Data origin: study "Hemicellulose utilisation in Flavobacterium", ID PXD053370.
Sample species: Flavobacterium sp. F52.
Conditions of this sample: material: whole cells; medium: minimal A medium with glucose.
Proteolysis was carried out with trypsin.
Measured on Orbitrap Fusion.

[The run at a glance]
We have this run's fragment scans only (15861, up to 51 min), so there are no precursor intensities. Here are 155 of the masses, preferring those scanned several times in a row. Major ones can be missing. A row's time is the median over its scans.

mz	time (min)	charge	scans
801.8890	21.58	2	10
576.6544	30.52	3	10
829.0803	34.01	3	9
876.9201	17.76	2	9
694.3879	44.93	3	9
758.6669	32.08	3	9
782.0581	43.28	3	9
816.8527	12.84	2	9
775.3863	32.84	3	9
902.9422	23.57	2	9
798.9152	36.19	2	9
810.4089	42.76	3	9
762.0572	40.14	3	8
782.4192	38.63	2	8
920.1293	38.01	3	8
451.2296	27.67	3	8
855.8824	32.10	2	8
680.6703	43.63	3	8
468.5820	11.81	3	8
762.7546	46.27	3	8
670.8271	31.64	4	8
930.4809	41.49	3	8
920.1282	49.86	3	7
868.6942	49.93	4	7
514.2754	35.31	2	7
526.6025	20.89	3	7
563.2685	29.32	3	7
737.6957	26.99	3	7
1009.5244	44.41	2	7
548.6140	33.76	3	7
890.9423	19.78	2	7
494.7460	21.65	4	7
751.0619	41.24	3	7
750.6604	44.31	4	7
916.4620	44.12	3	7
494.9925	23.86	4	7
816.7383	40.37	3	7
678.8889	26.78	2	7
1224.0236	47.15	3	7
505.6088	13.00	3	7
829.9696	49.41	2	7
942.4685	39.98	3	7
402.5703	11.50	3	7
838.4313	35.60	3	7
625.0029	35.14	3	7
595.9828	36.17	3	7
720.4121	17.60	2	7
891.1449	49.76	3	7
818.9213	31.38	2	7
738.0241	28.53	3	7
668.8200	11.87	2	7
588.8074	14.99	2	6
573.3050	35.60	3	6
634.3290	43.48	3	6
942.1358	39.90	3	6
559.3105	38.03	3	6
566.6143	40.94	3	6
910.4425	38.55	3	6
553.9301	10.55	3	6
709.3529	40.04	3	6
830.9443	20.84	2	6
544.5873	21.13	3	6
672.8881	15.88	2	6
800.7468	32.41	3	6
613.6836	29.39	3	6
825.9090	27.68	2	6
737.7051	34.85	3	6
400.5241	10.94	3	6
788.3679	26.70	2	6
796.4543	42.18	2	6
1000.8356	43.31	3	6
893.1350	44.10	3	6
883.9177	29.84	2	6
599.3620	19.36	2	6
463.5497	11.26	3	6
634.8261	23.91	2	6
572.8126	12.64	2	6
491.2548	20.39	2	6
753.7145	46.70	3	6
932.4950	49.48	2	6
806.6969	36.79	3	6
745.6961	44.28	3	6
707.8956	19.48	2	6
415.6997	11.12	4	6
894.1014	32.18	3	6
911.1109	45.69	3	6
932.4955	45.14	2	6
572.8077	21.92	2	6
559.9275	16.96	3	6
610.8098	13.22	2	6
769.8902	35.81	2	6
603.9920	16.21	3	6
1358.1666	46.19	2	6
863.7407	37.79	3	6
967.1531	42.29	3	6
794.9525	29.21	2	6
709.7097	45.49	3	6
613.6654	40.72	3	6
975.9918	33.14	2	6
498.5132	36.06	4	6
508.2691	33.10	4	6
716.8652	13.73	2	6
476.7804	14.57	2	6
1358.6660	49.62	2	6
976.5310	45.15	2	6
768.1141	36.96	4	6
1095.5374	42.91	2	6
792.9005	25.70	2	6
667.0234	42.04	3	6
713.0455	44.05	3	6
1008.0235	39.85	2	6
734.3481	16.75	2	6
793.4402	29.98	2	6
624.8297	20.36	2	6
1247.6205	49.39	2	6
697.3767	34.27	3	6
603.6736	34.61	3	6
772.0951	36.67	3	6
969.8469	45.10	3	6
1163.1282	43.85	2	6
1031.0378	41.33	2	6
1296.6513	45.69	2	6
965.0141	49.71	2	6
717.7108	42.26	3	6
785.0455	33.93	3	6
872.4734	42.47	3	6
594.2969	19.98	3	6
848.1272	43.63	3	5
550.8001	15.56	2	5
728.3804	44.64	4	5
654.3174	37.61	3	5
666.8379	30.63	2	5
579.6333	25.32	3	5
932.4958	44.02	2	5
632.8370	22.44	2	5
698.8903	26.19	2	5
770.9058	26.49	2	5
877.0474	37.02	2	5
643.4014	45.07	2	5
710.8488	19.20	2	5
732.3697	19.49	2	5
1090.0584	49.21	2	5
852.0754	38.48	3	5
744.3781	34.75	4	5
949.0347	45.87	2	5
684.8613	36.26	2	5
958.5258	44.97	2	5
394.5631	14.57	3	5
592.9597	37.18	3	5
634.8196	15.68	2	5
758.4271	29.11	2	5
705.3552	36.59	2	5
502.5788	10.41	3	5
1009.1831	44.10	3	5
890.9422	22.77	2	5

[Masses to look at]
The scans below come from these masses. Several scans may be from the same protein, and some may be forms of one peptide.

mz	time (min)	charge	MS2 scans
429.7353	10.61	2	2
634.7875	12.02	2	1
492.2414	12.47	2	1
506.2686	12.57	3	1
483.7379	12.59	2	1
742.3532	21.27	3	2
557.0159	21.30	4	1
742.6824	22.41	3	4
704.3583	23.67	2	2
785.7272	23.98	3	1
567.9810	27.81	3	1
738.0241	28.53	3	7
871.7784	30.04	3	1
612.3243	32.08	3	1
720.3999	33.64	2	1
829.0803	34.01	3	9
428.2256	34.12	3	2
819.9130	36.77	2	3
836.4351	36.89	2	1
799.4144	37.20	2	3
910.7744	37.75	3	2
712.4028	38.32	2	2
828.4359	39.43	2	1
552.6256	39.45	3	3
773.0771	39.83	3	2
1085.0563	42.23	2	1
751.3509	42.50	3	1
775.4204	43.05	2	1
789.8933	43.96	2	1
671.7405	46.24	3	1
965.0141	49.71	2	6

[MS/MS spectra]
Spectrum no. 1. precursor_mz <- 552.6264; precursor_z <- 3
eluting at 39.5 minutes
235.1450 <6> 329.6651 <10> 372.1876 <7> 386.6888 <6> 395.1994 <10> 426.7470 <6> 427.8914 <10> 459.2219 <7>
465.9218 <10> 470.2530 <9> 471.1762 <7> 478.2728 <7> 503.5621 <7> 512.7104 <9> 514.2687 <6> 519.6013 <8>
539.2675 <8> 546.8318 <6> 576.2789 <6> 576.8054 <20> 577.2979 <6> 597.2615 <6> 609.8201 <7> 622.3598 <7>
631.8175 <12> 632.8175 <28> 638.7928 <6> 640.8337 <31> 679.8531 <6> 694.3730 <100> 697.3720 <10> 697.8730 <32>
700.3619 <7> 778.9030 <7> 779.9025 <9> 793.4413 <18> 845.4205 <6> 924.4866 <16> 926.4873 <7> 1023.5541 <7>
Proposed peptide: VYLQEVMVPHWVR 99%
Source protein: Carboxypeptidase Q (NU08_3908, A0A444VUU4, Flavobacterium anhuiense)
Annotation: 235.1450 a2, 519.6013 y12^3+, 576.8054 y9^2+, 631.8175 y10-18^2+, 640.8337 y10^2+, 694.3730 y5, 697.3720 y11^2+, 778.9030 y12^2+, 793.4413 y6, 845.4205 b7-18, 924.4866 y7, 1023.5541 y8

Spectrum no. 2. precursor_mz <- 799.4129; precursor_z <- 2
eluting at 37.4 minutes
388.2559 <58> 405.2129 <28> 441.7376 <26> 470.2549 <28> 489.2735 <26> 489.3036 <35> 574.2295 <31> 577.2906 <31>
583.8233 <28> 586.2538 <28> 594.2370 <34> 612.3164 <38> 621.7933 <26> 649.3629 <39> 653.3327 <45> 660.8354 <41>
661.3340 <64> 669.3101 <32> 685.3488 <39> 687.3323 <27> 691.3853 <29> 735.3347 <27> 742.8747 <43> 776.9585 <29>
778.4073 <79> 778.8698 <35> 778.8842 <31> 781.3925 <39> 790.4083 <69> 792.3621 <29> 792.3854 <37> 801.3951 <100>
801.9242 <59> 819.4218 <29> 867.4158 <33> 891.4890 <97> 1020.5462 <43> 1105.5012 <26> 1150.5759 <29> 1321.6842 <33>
Proposed peptide: LYTAQELSAMTLQK selected as M+1 75%; LYTAQ[Deamidated]ELSAMTLQK 15%
Source protein: Chaperone protein DnaK (dnaK, A0A444VTZ9, Flavobacterium anhuiense)
Annotation (best match): 388.2559 y3, 489.3036 y4, 577.2906 b5, 660.8354 y12^2+, 661.3340 y12^2+ isotope, 691.3853 y6, 778.4073 y7, 790.4083 precursor-17^2+, 819.4218 b7, 891.4890 y8, 1020.5462 y9

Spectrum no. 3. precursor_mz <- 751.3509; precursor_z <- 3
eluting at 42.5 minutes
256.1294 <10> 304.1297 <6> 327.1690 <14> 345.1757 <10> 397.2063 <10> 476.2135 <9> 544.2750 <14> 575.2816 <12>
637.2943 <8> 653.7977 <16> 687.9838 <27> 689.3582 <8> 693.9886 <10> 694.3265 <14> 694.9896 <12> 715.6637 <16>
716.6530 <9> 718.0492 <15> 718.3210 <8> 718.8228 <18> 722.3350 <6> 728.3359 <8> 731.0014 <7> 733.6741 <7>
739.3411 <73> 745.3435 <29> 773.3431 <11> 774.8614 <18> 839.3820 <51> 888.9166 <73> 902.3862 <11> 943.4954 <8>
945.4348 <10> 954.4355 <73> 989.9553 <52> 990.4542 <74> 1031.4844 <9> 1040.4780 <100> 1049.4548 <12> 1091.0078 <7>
Proposed peptide: ATLAM[Oxidation]AELEKEFENDFYSK 75%; another sequence or form 25%
Annotation: 397.2063 y3, 544.2750 y4, 575.2816 b6, 653.7977 y10^2+, 693.9886 y17^3+, 694.3265 y17^3+ isotope, 718.3210 y11^2+, 745.3435 precursor-18^3+, 773.3431 y6, 774.8614 y12^2+, 839.3820 y13^2+, 902.3862 y7, 1040.4780 y17^2+, 1049.4548 y8, 1091.0078 y18^2+

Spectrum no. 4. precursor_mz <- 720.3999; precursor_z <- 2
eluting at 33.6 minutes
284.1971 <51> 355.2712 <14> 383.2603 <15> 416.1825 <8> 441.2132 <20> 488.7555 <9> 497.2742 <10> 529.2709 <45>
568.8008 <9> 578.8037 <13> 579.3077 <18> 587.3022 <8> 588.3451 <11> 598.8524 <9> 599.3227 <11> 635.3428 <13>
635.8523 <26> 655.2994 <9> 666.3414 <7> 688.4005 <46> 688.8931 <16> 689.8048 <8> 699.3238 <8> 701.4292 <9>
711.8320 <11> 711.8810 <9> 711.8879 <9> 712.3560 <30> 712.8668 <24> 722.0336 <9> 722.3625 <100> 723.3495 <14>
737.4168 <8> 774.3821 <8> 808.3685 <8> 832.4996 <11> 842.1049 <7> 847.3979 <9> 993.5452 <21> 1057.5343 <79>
Proposed peptide: AVIIPVKYDFM[Oxidation]K 90%
Annotation: 284.1971 b3, 441.2132 y3, 578.8037 y9^2+, 635.3428 y10^2+, 688.4005 precursor-64^2+, 711.8879 precursor-17^2+, 847.3979 y6

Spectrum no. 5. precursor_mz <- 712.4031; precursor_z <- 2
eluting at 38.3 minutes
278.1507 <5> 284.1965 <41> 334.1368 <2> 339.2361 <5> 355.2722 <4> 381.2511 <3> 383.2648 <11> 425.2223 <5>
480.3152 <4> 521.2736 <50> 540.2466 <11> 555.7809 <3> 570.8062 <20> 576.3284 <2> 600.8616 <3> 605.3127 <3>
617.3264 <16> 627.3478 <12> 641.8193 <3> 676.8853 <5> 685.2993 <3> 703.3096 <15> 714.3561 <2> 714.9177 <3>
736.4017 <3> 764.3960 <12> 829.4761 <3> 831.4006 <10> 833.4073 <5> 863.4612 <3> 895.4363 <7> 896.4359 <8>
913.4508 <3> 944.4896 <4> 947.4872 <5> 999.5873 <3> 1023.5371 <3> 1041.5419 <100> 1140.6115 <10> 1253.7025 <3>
Relative to scan 4, this peptide measures about 15.99 Da lighter. Shared peaks include that scan's b3. Shifted by that mass, divided by the ion's charge: scan 4's y3 to 425.2223, y6 to 831.4006, y9^2+ to 570.8062, y10^2+ to 627.3478.
Proposed peptide: AVIIPVKYDFMK 99%
Annotation: 278.1507 y2, 284.1965 b3, 425.2223 y3, 540.2466 y4, 570.8062 y9^2+, 627.3478 y10^2+, 676.8853 y11^2+, 685.2993 y5-18, 703.3096 y5, 831.4006 y6, 913.4508 y7-17, 999.5873 b9, 1140.6115 y9, 1253.7025 y10

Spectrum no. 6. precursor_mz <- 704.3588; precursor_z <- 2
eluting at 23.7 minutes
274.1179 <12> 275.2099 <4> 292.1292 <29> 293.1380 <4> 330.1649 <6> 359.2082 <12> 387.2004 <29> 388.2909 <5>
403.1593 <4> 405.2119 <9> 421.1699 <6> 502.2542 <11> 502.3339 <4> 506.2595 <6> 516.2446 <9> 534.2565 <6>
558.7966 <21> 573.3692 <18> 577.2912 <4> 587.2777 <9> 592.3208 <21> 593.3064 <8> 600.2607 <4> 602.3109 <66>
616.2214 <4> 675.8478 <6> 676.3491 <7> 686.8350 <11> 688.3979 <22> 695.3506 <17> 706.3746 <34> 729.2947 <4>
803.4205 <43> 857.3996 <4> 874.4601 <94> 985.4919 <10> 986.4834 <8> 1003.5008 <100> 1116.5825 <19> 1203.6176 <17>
Proposed peptide: GFSIEADDANLKK 99%
Source protein: Carboxypeptidase Q (NU08_3908, A0A444VUU4, Flavobacterium anhuiense)
Annotation: 274.1179 b3-18, 275.2099 y2, 292.1292 b3, 330.1649 internal SIE, 387.2004 b4-18, 388.2909 y3, 405.2119 b4, 502.2542 y9^2+, 502.3339 y4, 506.2595 a5, 516.2446 b5-18, 534.2565 b5, 558.7966 y10^2+, 573.3692 y5, 587.2777 b6-18, 593.3064 y11-18^2+, 602.3109 y11^2+, 675.8478 y12^2+, 676.3491 y12^2+ isotope, 688.3979 y6, 695.3506 precursor-18^2+, 803.4205 y7, 874.4601 y8, 985.4919 y9-18, 986.4834 y9-17, 1003.5008 y9, 1116.5825 y10, 1203.6176 y11

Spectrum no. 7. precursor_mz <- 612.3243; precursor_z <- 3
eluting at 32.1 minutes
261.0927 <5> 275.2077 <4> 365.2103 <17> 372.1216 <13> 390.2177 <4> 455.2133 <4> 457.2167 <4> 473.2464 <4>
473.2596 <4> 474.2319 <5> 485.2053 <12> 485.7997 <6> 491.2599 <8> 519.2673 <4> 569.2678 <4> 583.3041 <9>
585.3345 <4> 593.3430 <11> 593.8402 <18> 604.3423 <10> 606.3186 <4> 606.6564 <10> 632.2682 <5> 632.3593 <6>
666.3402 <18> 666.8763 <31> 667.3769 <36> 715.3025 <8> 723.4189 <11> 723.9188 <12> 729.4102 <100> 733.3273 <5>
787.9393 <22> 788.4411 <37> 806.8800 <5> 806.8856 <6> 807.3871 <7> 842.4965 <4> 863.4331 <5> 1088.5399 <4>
Proposed peptide: EMELFTNKIPLEDKK 99%
Annotation: 261.0927 b2, 275.2077 y2, 365.2103 y6^2+, 372.1216 b3-18, 455.2133 internal PLED, 485.2053 b4-18, 485.7997 y8^2+, 491.2599 internal FTNK, 583.3041 internal PLEDK, 593.3430 y10^2+, 606.3186 precursor-18^3+, 632.2682 b5-18, 632.3593 y5, 666.8763 y11^2+, 667.3769 y11^2+ isotope, 723.4189 y12^2+, 723.9188 y12^2+ isotope, 729.4102 y6, 733.3273 b6-18, 787.9393 y13^2+, 788.4411 y13^2+ isotope, 842.4965 y7, 1088.5399 b9-18

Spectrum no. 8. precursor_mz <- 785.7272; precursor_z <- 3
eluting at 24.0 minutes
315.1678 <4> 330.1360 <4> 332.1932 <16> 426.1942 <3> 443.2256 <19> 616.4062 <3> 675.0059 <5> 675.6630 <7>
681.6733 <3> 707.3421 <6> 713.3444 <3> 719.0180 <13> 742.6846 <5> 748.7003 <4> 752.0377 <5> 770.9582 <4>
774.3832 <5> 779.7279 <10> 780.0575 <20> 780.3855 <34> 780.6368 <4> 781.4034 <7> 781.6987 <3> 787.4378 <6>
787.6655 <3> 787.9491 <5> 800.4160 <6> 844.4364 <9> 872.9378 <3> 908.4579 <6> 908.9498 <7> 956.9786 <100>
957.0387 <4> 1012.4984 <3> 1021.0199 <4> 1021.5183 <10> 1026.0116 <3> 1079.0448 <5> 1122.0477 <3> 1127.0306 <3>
Proposed peptide: LSNQPESGFYLHNHDDLIKK 90%
Source protein: Acyl-protein synthetase, LuxE (SAMN02927916_4301, A0ABY0M308, Flavobacterium anhuiense)
Annotation: 315.1678 b3, 426.1942 b4-17, 443.2256 b4, 616.4062 y5, 779.7279 precursor-18^3+, 780.0575 precursor-17^3+, 780.3855 precursor-17^3+ isotope, 800.4160 y13^2+, 908.4579 y15^2+, 956.9786 y16^2+, 1012.4984 y17-17^2+, 1021.0199 y17^2+

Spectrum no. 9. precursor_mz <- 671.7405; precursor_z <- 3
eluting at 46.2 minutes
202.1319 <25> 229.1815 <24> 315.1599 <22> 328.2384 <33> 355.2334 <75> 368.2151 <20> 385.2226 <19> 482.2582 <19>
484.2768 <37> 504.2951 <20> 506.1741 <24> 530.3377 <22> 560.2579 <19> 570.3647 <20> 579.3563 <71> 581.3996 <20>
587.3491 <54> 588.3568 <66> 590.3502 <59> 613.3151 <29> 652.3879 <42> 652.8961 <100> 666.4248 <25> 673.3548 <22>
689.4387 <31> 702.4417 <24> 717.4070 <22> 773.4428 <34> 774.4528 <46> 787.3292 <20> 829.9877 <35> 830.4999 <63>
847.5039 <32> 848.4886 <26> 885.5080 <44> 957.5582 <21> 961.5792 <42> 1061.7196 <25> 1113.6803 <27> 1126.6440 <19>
Proposed peptide: LIQILEFPVLFLGAKPSK 90%
Source protein: Phytoene desaturase (SAMN02927916_3892, A0ABY0M0Z7, Flavobacterium anhuiense)
Annotation: 355.2334 b3, 484.2768 internal QILE, 530.3377 y5, 570.3647 internal PVLFL, 581.3996 b5, 587.3491 y6, 652.3879 y12^2+, 773.4428 y14^2+, 829.9877 y15^2+, 847.5039 y8, 885.5080 y16-17^2+

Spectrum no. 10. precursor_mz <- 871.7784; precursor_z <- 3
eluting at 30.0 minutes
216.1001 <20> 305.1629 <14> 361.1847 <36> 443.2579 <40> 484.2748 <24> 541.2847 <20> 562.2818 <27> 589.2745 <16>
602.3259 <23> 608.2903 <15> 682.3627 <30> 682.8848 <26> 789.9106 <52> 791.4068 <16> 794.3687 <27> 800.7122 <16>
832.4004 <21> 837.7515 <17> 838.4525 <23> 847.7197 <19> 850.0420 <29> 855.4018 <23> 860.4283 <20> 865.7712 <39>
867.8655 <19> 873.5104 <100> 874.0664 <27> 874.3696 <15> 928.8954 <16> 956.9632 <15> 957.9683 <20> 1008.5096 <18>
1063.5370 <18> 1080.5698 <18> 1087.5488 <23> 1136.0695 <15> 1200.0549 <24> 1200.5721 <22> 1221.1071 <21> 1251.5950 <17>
Proposed peptide: KSQVFSTAADSQPSVEIHVLQGER 90%
Source protein: Chaperone protein DnaK (dnaK, A0A444VTZ9, Flavobacterium anhuiense)
Annotation: 361.1847 y3, 443.2579 b4, 602.3259 y5, 682.3627 y12^2+, 789.9106 y14^2+, 832.4004 b8-17, 838.4525 y7, 865.7712 precursor-18^3+, 956.9632 b18^2+, 1063.5370 y9-17, 1080.5698 y9

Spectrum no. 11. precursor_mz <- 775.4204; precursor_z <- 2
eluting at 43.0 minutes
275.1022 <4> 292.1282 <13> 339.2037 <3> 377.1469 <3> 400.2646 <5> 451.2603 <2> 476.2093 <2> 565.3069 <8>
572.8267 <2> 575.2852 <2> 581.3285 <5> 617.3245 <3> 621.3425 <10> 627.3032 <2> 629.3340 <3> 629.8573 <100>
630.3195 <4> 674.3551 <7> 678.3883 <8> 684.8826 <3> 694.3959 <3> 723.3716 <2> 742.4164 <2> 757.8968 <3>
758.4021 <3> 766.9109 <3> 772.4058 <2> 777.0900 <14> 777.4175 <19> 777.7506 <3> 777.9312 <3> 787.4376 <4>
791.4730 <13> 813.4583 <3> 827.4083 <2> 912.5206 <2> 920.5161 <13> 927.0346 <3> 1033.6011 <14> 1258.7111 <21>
Proposed peptide: YQPQLELLNYLR 99%
Source protein: Phosphoserine phosphatase (SAMN02927916_0766, A0ABY0LAV8, Flavobacterium anhuiense)
Annotation: 275.1022 b2-17, 292.1282 b2, 339.2037 internal PQL, 451.2603 y3, 565.3069 y4, 572.8267 y9-17^2+, 581.3285 y9^2+, 621.3425 y10-17^2+, 629.8573 y10^2+, 630.3195 b5, 678.3883 y5, 684.8826 y11-18^2+, 766.9109 precursor-17^2+, 791.4730 y6, 920.5161 y7, 1033.6011 y8, 1258.7111 y10

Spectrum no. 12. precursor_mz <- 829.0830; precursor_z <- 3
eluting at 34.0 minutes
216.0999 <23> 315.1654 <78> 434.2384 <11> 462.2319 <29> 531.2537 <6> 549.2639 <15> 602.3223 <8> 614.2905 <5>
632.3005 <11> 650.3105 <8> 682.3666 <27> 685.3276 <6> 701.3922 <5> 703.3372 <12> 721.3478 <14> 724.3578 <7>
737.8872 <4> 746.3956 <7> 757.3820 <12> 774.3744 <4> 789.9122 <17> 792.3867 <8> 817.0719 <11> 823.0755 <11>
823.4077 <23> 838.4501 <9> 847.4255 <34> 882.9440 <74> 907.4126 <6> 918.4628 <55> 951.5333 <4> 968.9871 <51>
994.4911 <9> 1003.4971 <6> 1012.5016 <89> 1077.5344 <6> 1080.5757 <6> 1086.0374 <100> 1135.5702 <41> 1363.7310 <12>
Compared with scan 10, the neutral mass is about 128.09 Da lighter. Shared peaks include that scan's y5, y7, y9, y12^2+ and y14^2+. Shifted by that mass: scan 10's b4 to 315.1654 (b3 here).
Proposed peptide: SQVFSTAADSQPSVEIHVLQGER 99%
Source protein: Chaperone protein DnaK (dnaK, A0A444VTZ9, Flavobacterium anhuiense)
Annotation: 216.0999 b2, 315.1654 b3, 434.2384 a4, 462.2319 b4, 531.2537 b5-18, 549.2639 b5, 602.3223 y5, 632.3005 b6-18, 650.3105 b6, 682.3666 y12^2+, 701.3922 y6, 703.3372 b7-18, 721.3478 b7, 724.3578 y20^3+, 737.8872 y13-17^2+, 746.3956 y13^2+, 757.3820 y21^3+, 774.3744 b8-18, 789.9122 y14^2+, 792.3867 b8, 823.0755 precursor-18^3+, 823.4077 precursor-17^3+, 838.4501 y7, 847.4255 y15^2+, 882.9440 y16^2+, 907.4126 b9, 918.4628 y17^2+, 951.5333 y8, 968.9871 y18^2+, 1003.4971 y19-18^2+, 1012.5016 y19^2+, 1080.5757 y9, 1086.0374 y20^2+, 1135.5702 y21^2+, 1363.7310 y12

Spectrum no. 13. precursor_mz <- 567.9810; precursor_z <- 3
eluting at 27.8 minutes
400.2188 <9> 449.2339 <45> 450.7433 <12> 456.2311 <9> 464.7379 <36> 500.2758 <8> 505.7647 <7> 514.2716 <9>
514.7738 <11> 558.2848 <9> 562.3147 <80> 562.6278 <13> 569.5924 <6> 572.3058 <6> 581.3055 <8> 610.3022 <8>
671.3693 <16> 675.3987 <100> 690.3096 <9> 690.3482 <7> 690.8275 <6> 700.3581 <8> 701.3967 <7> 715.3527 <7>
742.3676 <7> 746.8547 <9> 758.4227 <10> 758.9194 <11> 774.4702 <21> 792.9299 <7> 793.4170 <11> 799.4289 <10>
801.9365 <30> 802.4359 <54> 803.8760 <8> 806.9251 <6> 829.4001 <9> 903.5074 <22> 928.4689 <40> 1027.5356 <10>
Proposed peptide: QATKEAGEIAGLKVMR 20%; QATKEAGIEAGLKVMR 5%; another sequence or form 75%
Source protein: Chaperone protein DnaK (dnaK, A0A444VTZ9, Flavobacterium anhuiense), if the peptide is right
Annotation (best match): 464.7379 b9^2+, 558.2848 b5, 701.3967 y13^2+, 928.4689 b9

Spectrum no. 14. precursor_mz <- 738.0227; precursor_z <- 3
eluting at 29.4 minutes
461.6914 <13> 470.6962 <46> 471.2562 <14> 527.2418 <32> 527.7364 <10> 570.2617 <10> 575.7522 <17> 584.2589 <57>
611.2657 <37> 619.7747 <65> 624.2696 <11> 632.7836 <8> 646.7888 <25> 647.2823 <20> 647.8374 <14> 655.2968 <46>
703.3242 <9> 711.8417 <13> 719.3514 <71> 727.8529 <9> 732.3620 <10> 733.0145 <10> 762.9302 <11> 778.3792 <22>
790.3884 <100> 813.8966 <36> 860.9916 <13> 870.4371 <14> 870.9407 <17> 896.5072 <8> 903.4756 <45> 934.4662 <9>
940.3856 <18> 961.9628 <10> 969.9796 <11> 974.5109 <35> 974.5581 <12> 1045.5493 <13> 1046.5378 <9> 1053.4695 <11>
Proposed peptide: no reliable match

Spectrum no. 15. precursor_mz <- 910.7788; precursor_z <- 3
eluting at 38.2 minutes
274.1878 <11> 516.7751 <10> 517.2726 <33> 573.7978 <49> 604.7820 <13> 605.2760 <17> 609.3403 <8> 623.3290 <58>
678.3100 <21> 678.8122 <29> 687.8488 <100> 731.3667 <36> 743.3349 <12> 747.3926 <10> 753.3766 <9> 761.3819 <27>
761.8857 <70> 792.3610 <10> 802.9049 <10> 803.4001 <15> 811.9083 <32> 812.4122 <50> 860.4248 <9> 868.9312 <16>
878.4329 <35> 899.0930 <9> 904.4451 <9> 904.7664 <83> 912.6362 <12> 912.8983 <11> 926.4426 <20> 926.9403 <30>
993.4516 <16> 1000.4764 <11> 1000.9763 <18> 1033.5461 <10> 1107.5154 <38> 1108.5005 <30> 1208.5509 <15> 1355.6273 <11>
Proposed peptide: VPVVGGHSEAVNVEFTNDFDVNEVR selected as M+1 90%
Source protein: Aspartate-semialdehyde dehydrogenase (asd, A0AAC9D0H7, Flavobacterium anhuiense)
Annotation: 274.1878 y2, 516.7751 b11^2+, 517.2726 y4, 573.7978 b12^2+, 604.7820 y10^2+, 623.3290 b13^2+, 678.3100 y11^2+, 678.8122 y11^2+ isotope, 687.8488 b14^2+, 731.3667 y6, 761.3819 b15^2+, 761.8857 b15^2+ isotope, 792.3610 y13^2+, 802.9049 b16-18^2+, 803.4001 b16-17^2+, 811.9083 b16^2+, 812.4122 b16^2+ isotope, 860.4248 y7-18, 868.9312 b17^2+, 878.4329 y7, 904.4451 precursor-18^3+, 904.7664 precursor-17^3+, 926.4426 b18^2+, 926.9403 b18^2+ isotope, 993.4516 y8, 1107.5154 y9, 1208.5509 y10, 1355.6273 y11

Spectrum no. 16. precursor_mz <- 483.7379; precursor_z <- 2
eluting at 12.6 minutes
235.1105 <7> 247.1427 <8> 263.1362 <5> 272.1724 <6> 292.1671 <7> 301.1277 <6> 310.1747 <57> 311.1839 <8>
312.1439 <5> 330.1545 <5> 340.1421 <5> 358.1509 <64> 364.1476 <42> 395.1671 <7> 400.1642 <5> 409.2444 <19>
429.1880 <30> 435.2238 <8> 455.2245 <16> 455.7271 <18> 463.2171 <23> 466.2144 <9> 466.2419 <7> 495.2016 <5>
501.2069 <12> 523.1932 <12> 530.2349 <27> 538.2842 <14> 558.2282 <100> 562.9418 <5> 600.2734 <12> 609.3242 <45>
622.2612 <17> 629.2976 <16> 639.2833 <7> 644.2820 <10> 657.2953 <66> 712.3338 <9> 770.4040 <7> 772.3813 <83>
Proposed peptide: GHYAEVYK 99%
Source protein: OstA-like protein (EJB19_05795, A0AA94EYX6, Flavobacterium columnare)
Annotation: 263.1362 internal VY, 301.1277 internal HY, 310.1747 y2, 330.1545 a3, 340.1421 b3-18, 358.1509 b3, 364.1476 internal YAE, 409.2444 y3, 429.1880 b4, 455.2245 y7^2+, 455.7271 y7^2+ isotope, 463.2171 internal YAEV, 501.2069 internal HYAE, 530.2349 a5, 538.2842 y4, 558.2282 b5, 609.3242 y5, 629.2976 a6, 639.2833 b6-18, 657.2953 b6, 772.3813 y6

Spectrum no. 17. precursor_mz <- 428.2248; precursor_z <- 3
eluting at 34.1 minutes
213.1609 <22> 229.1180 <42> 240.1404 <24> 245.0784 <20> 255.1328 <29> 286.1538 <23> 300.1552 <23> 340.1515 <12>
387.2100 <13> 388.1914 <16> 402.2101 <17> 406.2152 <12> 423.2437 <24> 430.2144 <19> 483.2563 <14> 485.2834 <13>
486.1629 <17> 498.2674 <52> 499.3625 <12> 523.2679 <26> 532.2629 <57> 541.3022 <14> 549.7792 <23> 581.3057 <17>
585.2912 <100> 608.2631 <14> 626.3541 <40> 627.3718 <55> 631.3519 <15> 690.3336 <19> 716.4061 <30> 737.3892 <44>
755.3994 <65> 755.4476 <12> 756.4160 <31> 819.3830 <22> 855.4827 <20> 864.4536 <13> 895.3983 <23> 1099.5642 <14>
Proposed peptide: IADEVEKFFGK 99%
Source protein: Chaperone protein DnaK (dnaK, A0A444VTZ9, Flavobacterium anhuiense)
Annotation: 300.1552 b3, 483.2563 y8-18^2+, 498.2674 y4, 549.7792 y9^2+, 585.2912 y10^2+, 626.3541 y5, 737.3892 y6-18, 755.3994 y6

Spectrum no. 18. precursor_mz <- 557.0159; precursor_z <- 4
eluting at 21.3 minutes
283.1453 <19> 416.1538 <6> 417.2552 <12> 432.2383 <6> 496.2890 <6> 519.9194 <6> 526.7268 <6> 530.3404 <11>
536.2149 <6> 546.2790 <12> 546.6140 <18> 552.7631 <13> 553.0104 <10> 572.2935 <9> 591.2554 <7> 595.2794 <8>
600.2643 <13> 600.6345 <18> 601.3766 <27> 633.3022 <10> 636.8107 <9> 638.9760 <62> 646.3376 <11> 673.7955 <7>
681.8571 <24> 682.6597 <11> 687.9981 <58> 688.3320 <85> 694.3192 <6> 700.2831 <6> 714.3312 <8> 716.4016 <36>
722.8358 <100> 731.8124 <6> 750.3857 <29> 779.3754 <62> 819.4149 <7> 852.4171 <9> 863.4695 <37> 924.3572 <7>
Proposed peptide: YFDYHHAANDKFDAINKR 99%
Source protein: Carboxypeptidase Q (NU08_3908, A0A444VUU4, Flavobacterium anhuiense)
Annotation: 283.1453 a2, 416.1538 internal DYH, 417.2552 y3, 432.2383 y7^2+, 496.2890 y8^2+, 530.3404 y4, 546.2790 y14^3+, 546.6140 y14^3+ isotope, 552.7631 precursor-17^4+, 553.0104 precursor-17^4+ isotope, 600.6345 y15^3+, 601.3766 y5, 638.9760 y16^3+, 646.3376 y11^2+, 681.8571 y12^2+, 687.9981 y17^3+, 688.3320 y17^3+ isotope, 716.4016 y6, 750.3857 y13^2+, 863.4695 y7

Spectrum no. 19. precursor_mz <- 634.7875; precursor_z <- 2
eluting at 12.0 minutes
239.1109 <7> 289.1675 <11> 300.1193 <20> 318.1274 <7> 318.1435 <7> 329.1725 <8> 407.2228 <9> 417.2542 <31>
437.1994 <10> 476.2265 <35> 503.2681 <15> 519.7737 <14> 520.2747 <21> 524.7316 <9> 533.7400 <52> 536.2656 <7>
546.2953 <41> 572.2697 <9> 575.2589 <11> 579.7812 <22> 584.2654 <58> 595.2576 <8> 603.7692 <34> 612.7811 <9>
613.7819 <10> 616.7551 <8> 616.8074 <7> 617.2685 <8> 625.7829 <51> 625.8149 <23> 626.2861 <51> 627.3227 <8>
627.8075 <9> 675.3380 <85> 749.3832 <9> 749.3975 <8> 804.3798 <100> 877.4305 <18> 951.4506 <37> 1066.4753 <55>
Proposed peptide: TTDFEEEKNR 99%
Source protein: Surface antigen (D15) (NU08_1064, A0A444W3S5, Flavobacterium anhuiense)
Annotation: 300.1193 b3-18, 318.1274 b3, 417.2542 y3, 476.2265 y7^2+, 524.7316 y8-18^2+, 533.7400 y8^2+, 546.2953 y4, 575.2589 y9-18^2+, 584.2654 y9^2+, 625.7829 precursor-18^2+, 626.2861 precursor-18^2+ isotope, 675.3380 y5, 804.3798 y6, 951.4506 y7, 1066.4753 y8

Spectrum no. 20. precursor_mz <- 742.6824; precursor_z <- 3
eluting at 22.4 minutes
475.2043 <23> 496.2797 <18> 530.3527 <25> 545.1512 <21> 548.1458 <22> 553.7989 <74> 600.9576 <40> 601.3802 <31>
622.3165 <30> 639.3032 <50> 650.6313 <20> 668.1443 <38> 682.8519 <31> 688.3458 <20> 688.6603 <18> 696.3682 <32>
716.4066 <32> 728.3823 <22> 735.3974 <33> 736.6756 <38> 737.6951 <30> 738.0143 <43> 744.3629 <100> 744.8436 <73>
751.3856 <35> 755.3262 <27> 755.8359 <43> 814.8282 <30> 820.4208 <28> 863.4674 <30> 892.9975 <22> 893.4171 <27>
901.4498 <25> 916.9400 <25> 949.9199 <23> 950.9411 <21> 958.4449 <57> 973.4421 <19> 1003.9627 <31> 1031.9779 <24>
Compared with scan 18, this peptide measures about 0.99 Da heavier. Recurring here: scan 18's y5, y6, y7 and y8^2+. Shifted by that mass, divided by the ion's charge: that scan's y15^3+ to 600.9576, y16^3+ to 639.3032.
Proposed peptide: YFDYHHAAN[Deamidated]DKFDAINKR 85%; another sequence or form 15%
Source protein: Carboxypeptidase Q (NU08_3908, A0A444VUU4, Flavobacterium anhuiense)
Annotation: 496.2797 y8^2+, 553.7989 y9^2+, 600.9576 y15^3+, 601.3802 y5, 639.3032 y16^3+, 716.4066 y6, 736.6756 precursor-18^3+, 755.8359 b12^2+, 863.4674 y7, 949.9199 y16-17^2+, 958.4449 y16^2+, 1031.9779 y17^2+

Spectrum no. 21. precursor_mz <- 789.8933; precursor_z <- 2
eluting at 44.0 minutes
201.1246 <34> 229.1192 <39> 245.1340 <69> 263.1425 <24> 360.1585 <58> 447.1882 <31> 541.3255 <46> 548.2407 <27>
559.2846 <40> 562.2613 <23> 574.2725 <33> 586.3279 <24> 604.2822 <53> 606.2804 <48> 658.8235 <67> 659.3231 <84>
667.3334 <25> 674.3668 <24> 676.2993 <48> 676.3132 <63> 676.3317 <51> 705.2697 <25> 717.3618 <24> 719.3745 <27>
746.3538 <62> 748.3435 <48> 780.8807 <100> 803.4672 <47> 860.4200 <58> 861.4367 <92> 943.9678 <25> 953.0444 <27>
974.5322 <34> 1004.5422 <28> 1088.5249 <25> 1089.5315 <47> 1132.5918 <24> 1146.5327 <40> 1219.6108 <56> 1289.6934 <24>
Proposed peptide: DLMSEEAKLELGML 90%
Source protein: SUF system Fe-S cluster assembly protein (UN65_07745, A0AAI8GB55, Flavobacterium columnare)
Annotation: 201.1246 a2, 229.1192 b2, 263.1425 y2, 360.1585 b3, 447.1882 b4, 658.8235 b12^2+, 659.3231 b12^2+ isotope, 705.2697 b6, 780.8807 precursor-18^2+, 803.4672 y7, 1132.5918 y10, 1146.5327 b10, 1219.6108 y11

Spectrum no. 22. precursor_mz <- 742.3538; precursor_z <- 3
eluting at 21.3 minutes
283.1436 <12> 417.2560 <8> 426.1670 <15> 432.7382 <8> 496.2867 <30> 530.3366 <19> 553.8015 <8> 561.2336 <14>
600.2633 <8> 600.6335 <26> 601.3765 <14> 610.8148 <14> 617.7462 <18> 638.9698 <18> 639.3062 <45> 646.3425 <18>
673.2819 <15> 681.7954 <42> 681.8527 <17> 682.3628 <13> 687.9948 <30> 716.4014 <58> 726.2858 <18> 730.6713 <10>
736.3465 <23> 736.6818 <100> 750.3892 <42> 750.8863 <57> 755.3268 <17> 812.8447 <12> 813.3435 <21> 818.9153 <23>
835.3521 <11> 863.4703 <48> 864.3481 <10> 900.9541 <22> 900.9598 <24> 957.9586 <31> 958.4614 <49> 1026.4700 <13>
The same neutral mass as scan 18, at another charge and at about the same time. Recurring here: that scan's y6, y7, y8^2+, y11^2+, y12^2+, y13^2+, y15^3+ and y17^3+.
Proposed peptide: YFDYHHAANDKFDAINKR 99%
Source protein: Carboxypeptidase Q (NU08_3908, A0A444VUU4, Flavobacterium anhuiense)
Annotation: 283.1436 a2, 417.2560 y3, 426.1670 b3, 496.2867 y8^2+, 530.3366 y4, 553.8015 y9^2+, 600.6335 y15^3+, 601.3765 y5, 610.8148 y10^2+, 617.7462 b10^2+, 646.3425 y11^2+, 673.2819 b11-17^2+, 681.7954 b11^2+, 681.8527 y12^2+, 687.9948 y17^3+, 716.4014 y6, 726.2858 b5, 736.3465 precursor-18^3+, 736.6818 precursor-17^3+, 750.3892 y13^2+, 750.8863 y13^2+ isotope, 755.3268 b12^2+, 812.8447 b13^2+, 813.3435 b13^2+ isotope, 818.9153 y14^2+, 863.4703 y7, 957.9586 y16^2+, 958.4614 y16^2+ isotope

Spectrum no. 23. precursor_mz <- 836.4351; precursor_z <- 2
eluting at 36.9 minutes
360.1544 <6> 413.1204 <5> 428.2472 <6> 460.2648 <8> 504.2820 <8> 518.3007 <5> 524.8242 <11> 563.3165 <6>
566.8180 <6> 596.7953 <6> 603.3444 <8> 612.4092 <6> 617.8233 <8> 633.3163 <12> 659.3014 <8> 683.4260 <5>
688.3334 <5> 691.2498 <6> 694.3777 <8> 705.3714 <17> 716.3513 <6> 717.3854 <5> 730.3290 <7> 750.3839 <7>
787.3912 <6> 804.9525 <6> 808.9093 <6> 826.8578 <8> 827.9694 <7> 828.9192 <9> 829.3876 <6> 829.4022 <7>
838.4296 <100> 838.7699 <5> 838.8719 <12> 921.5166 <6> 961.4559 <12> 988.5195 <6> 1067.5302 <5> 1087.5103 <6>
Proposed peptide: VYLQEVM[Oxidation]VPHWVR 90%
Source protein: Carboxypeptidase Q (NU08_3908, A0A444VUU4, Flavobacterium anhuiense)
Annotation: 460.2648 y3, 504.2820 b4, 694.3777 y5, 705.3714 y11^2+

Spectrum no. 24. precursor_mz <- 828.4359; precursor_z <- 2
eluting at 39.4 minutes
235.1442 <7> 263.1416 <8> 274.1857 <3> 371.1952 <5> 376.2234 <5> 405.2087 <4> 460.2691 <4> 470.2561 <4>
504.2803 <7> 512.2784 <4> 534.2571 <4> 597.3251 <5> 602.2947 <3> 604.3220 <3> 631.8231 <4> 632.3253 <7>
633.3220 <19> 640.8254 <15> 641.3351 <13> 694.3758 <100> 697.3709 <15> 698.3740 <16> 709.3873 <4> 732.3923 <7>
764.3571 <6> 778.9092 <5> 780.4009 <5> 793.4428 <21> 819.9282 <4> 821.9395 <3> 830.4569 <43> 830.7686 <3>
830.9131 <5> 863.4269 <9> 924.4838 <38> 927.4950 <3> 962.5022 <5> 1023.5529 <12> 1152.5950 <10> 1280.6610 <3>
The same neutral mass as scan 1, in a different charge state and at about the same time. Recurring here: that scan's y5, y6, y7, y8, y10^2+, y11^2+ and y12^2+.
Proposed peptide: VYLQEVMVPHWVR 99%
Source protein: Carboxypeptidase Q (NU08_3908, A0A444VUU4, Flavobacterium anhuiense)
Annotation: 235.1442 a2, 263.1416 b2, 274.1857 y2, 376.2234 b3, 460.2691 y3, 470.2561 internal LQEV, 504.2803 b4, 512.2784 y8^2+, 534.2571 internal YLQE, 597.3251 y4, 631.8231 y10-18^2+, 632.3253 y10-17^2+, 633.3220 b5, 640.8254 y10^2+, 694.3758 y5, 697.3709 y11^2+, 732.3923 b6, 778.9092 y12^2+, 793.4428 y6, 819.9282 precursor-17^2+, 863.4269 b7, 924.4838 y7, 962.5022 b8, 1023.5529 y8, 1152.5950 y9, 1280.6610 y10

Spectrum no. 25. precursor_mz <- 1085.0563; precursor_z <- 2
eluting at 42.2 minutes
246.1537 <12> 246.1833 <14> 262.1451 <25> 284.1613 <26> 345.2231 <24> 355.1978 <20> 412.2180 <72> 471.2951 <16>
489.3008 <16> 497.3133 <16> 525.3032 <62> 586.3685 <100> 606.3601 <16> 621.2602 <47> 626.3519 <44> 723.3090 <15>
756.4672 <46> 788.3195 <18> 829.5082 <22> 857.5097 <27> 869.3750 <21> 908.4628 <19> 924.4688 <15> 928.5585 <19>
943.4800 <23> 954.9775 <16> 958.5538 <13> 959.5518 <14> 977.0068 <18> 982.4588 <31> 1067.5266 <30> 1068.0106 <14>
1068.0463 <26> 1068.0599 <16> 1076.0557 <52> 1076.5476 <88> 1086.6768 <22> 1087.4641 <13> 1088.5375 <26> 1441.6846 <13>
Proposed peptide: ESQFETFITQEVIQKVDK 90%
Source protein: S-formylglutathione hydrolase FrmB (SAMN02927916_1580, A0ABY0LJJ3, Flavobacterium anhuiense)
Annotation: 471.2951 y4-18, 489.3008 y4, 621.2602 b5, 829.5082 y7, 869.3750 b7, 958.5538 y8, 959.5518 y8 isotope, 977.0068 y16^2+, 982.4588 b8, 1076.0557 precursor-18^2+, 1076.5476 precursor-17^2+

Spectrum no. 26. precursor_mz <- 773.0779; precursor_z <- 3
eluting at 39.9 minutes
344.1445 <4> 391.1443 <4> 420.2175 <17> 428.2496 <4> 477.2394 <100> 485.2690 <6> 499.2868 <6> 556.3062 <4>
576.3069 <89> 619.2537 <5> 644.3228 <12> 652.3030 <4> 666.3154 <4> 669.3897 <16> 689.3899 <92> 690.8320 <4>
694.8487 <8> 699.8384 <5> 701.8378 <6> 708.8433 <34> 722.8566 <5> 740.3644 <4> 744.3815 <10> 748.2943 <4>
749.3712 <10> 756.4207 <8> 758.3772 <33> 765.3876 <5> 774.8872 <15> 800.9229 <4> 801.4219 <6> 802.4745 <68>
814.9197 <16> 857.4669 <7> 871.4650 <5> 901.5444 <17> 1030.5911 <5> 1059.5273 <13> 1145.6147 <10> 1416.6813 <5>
Proposed peptide: ALKDAGLSTSDIDEVILVGGSTR 99%
Source protein: Chaperone protein DnaK (dnaK, A0A444VTZ9, Flavobacterium anhuiense)
Annotation: 344.1445 internal DID, 391.1443 internal STSD, 420.2175 y4, 428.2496 b4, 477.2394 y5, 499.2868 b5, 556.3062 b6, 576.3069 y6, 644.3228 b13^2+, 669.3897 b7, 689.3899 y7, 699.8384 b14-18^2+, 708.8433 b14^2+, 749.3712 b15-18^2+, 756.4207 b8, 758.3772 b15^2+, 802.4745 y8, 814.9197 b16^2+, 857.4669 b9, 871.4650 b17^2+, 901.5444 y9, 1030.5911 y10, 1059.5273 b11, 1145.6147 y11, 1416.6813 b14

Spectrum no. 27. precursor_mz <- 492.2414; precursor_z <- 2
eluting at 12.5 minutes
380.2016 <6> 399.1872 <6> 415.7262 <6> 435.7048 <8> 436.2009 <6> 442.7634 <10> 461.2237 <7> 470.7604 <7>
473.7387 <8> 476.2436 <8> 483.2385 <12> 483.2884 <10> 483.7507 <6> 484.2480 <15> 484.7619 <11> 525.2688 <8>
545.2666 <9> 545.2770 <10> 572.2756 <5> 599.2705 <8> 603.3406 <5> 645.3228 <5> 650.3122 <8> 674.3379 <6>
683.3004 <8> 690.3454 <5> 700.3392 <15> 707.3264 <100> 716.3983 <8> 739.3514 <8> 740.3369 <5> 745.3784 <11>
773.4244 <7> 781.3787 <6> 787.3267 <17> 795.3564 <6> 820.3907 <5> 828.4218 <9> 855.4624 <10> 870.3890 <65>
Proposed peptide: IYGSETASR 90%
Source protein: Efflux pump membrane transporter BepE (bepE_3, A0AAC9GKI9, Flavobacterium anhuiense)
Annotation: 435.7048 y8^2+, 483.2385 precursor-18^2+, 545.2666 y5-18, 650.3122 y6, 707.3264 y7, 870.3890 y8

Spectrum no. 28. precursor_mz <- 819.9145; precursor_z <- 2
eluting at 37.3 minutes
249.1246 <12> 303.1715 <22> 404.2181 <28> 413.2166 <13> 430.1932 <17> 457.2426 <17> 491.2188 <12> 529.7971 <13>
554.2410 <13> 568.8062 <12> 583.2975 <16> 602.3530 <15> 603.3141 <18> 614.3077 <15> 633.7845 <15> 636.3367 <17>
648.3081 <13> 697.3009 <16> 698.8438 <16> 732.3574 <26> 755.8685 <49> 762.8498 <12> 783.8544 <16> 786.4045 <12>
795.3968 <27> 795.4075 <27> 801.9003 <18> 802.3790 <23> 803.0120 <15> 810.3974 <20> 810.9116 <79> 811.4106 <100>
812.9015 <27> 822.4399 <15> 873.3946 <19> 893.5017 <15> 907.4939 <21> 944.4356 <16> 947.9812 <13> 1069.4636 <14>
Proposed peptide: LYTPQELSAM[Oxidation]TLQK 60%; another sequence or form 40%
Source protein: a variant or close relative of Chaperone protein DnaK (dnaK, A0A444VTZ9, Flavobacterium anhuiense), if the peptide is right
Annotation: 457.2426 b4-18, 603.3141 b5, 636.3367 y5, 732.3574 b6, 810.9116 precursor-18^2+, 811.4106 precursor-17^2+, 907.4939 y8

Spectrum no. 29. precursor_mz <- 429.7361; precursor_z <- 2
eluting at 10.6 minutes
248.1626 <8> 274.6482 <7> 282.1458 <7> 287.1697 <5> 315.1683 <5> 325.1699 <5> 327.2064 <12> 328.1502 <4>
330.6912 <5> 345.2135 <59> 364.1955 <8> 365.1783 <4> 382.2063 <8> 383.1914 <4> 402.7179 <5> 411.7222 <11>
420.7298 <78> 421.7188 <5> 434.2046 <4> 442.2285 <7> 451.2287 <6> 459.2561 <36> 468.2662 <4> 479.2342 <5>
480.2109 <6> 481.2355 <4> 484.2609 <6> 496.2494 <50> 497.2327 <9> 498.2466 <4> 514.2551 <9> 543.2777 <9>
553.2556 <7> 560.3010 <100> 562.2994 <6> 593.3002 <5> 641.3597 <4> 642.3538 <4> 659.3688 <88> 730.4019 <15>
Proposed peptide: QAVTNPTK 99%
Source protein: Chaperone protein DnaK (dnaK, A0A444VTZ9, Flavobacterium anhuiense)
Annotation: 248.1626 y2, 282.1458 b3-17, 327.2064 y3-18, 345.2135 y3, 382.2063 b4-18, 383.1914 b4-17, 420.7298 precursor-18^2+, 442.2285 y4-17, 459.2561 y4, 496.2494 b5-18, 497.2327 b5-17, 514.2551 b5, 543.2777 y5-17, 560.3010 y5, 593.3002 b6-18, 641.3597 y6-18, 642.3538 y6-17, 659.3688 y6, 730.4019 y7

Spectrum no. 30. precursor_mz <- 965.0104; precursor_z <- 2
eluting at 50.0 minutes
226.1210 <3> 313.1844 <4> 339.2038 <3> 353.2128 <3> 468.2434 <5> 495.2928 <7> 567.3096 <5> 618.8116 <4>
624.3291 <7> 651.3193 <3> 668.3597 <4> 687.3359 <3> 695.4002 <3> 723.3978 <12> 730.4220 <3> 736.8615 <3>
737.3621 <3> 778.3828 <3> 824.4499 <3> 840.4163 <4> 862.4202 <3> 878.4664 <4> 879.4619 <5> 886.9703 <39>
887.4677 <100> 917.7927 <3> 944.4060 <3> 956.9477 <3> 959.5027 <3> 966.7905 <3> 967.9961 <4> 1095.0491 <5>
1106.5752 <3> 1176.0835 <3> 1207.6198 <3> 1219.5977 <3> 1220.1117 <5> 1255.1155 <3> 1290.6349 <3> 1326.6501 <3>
Proposed peptide: GVPQIEVTFDIDANGIIK 90%
Source protein: Chaperone protein DnaK (dnaK, A0A444VTZ9, Flavobacterium anhuiense)
Annotation: 339.2038 internal PQI, 468.2434 internal PQIE, 495.2928 b5, 567.3096 internal PQIEV, 624.3291 b6, 668.3597 internal PQIEVT, 723.3978 b7, 730.4220 y7, 824.4499 b8, 878.4664 y16-17^2+, 886.9703 y16^2+

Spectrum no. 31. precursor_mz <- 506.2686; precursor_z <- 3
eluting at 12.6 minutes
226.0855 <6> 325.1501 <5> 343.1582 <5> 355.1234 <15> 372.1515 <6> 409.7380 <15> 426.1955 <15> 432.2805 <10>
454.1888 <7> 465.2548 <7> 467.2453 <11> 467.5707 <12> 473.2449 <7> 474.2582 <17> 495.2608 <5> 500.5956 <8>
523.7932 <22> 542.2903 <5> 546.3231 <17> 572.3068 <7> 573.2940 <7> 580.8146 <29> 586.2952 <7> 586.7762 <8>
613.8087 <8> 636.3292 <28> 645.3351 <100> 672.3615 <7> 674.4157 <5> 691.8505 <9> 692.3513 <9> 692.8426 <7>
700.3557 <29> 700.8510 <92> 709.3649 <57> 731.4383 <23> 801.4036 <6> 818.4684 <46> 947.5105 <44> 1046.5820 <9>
Proposed peptide: VQENVESGKNSVVK 99%
Annotation: 325.1501 internal ENV-18, 343.1582 internal ENV, 372.1515 internal QEN, 409.7380 y8^2+, 432.2805 y4, 454.1888 b4-17, 465.2548 y9-18^2+, 473.2449 y13^3+, 474.2582 y9^2+, 500.5956 precursor-17^3+, 523.7932 y10^2+, 546.3231 y5, 572.3068 y11-17^2+, 580.8146 y11^2+, 586.7762 b11^2+, 636.3292 y12-18^2+, 645.3351 y12^2+, 674.4157 y6, 700.3557 y13-18^2+, 700.8510 y13-17^2+, 709.3649 y13^2+, 731.4383 y7, 818.4684 y8, 947.5105 y9, 1046.5820 y10

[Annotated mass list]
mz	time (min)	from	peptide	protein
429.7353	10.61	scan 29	QAVTNPTK	dnaK
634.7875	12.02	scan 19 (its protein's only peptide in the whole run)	TTDFEEEKNR	Surface antigen (D15) (A0A444W3S5) (rests on one peptide)
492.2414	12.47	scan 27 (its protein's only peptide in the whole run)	IYGSETASR	Efflux pump membrane transporter BepE (A0AAC9GKI9) (rests on one peptide)
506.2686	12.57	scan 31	VQENVESGKNSVVK	-
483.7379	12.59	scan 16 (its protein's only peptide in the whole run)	GHYAEVYK	OstA-like protein (A0AA94EYX6) (rests on one peptide)
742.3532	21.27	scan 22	YFDYHHAANDKFDAINKR	Carboxypeptidase Q (A0A444VUU4)
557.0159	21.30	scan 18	YFDYHHAANDKFDAINKR	Carboxypeptidase Q (A0A444VUU4)
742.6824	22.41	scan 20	YFDYHHAAN[Deamidated]DKFDAINKR	Carboxypeptidase Q (A0A444VUU4)
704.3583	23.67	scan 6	GFSIEADDANLKK	Carboxypeptidase Q (A0A444VUU4)
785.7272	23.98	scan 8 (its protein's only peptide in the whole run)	LSNQPESGFYLHNHDDLIKK	Acyl-protein synthetase, LuxE (A0ABY0M308) (rests on one peptide)
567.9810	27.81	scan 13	QATKEAGEIAGLKVMR (only a guess)	dnaK, if the peptide is right
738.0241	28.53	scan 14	unassigned	-
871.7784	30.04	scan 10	KSQVFSTAADSQPSVEIHVLQGER	dnaK
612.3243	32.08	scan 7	EMELFTNKIPLEDKK	-
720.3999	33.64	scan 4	AVIIPVKYDFM[Oxidation]K	-
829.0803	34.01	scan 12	SQVFSTAADSQPSVEIHVLQGER	dnaK
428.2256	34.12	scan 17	IADEVEKFFGK	dnaK
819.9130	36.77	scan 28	LYTPQELSAM[Oxidation]TLQK (uncertain)	a variant or close relative of dnaK, if the peptide is right
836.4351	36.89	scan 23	VYLQEVM[Oxidation]VPHWVR	Carboxypeptidase Q (A0A444VUU4)
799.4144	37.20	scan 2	LYTAQELSAMTLQK selected as M+1 (uncertain)	dnaK
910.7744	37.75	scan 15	VPVVGGHSEAVNVEFTNDFDVNEVR selected as M+1	asd
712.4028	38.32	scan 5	AVIIPVKYDFMK	-
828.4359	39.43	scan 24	VYLQEVMVPHWVR	Carboxypeptidase Q (A0A444VUU4)
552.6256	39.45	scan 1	VYLQEVMVPHWVR	Carboxypeptidase Q (A0A444VUU4)
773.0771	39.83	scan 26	ALKDAGLSTSDIDEVILVGGSTR	dnaK
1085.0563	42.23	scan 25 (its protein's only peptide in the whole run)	ESQFETFITQEVIQKVDK	S-formylglutathione hydrolase FrmB (A0ABY0LJJ3) (rests on one peptide)
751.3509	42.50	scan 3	ATLAM[Oxidation]AELEKEFENDFYSK (uncertain)	-
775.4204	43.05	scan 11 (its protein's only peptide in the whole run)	YQPQLELLNYLR	Phosphoserine phosphatase (A0ABY0LAV8) (rests on one peptide)
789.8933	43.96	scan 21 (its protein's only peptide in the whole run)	DLMSEEAKLELGML	SUF system Fe-S cluster assembly protein (A0AAI8GB55) (rests on one peptide)
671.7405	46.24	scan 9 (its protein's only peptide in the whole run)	LIQILEFPVLFLGAKPSK	Phytoene desaturase (A0ABY0M0Z7) (rests on one peptide)
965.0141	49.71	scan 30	GVPQIEVTFDIDANGIIK	dnaK

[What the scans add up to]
- Scans 1, 6, 18, 20, 22, 23 and 24: 3 peptides of Carboxypeptidase Q (NU08_3908, A0A444VUU4, Flavobacterium anhuiense). These scans cover residues 80-92, 362-374 and 419-436 of its 463 residues.
- Scans 2, 10, 12, 17, 26, 29 and 30: 7 peptides of Chaperone protein DnaK (dnaK, A0A444VTZ9, Flavobacterium anhuiense). These scans cover residues 57-64, 107-120, 317-339, 343-353, 416-439 and 462-479 of its 627 residues. Scans 13 and 28 may belong here too.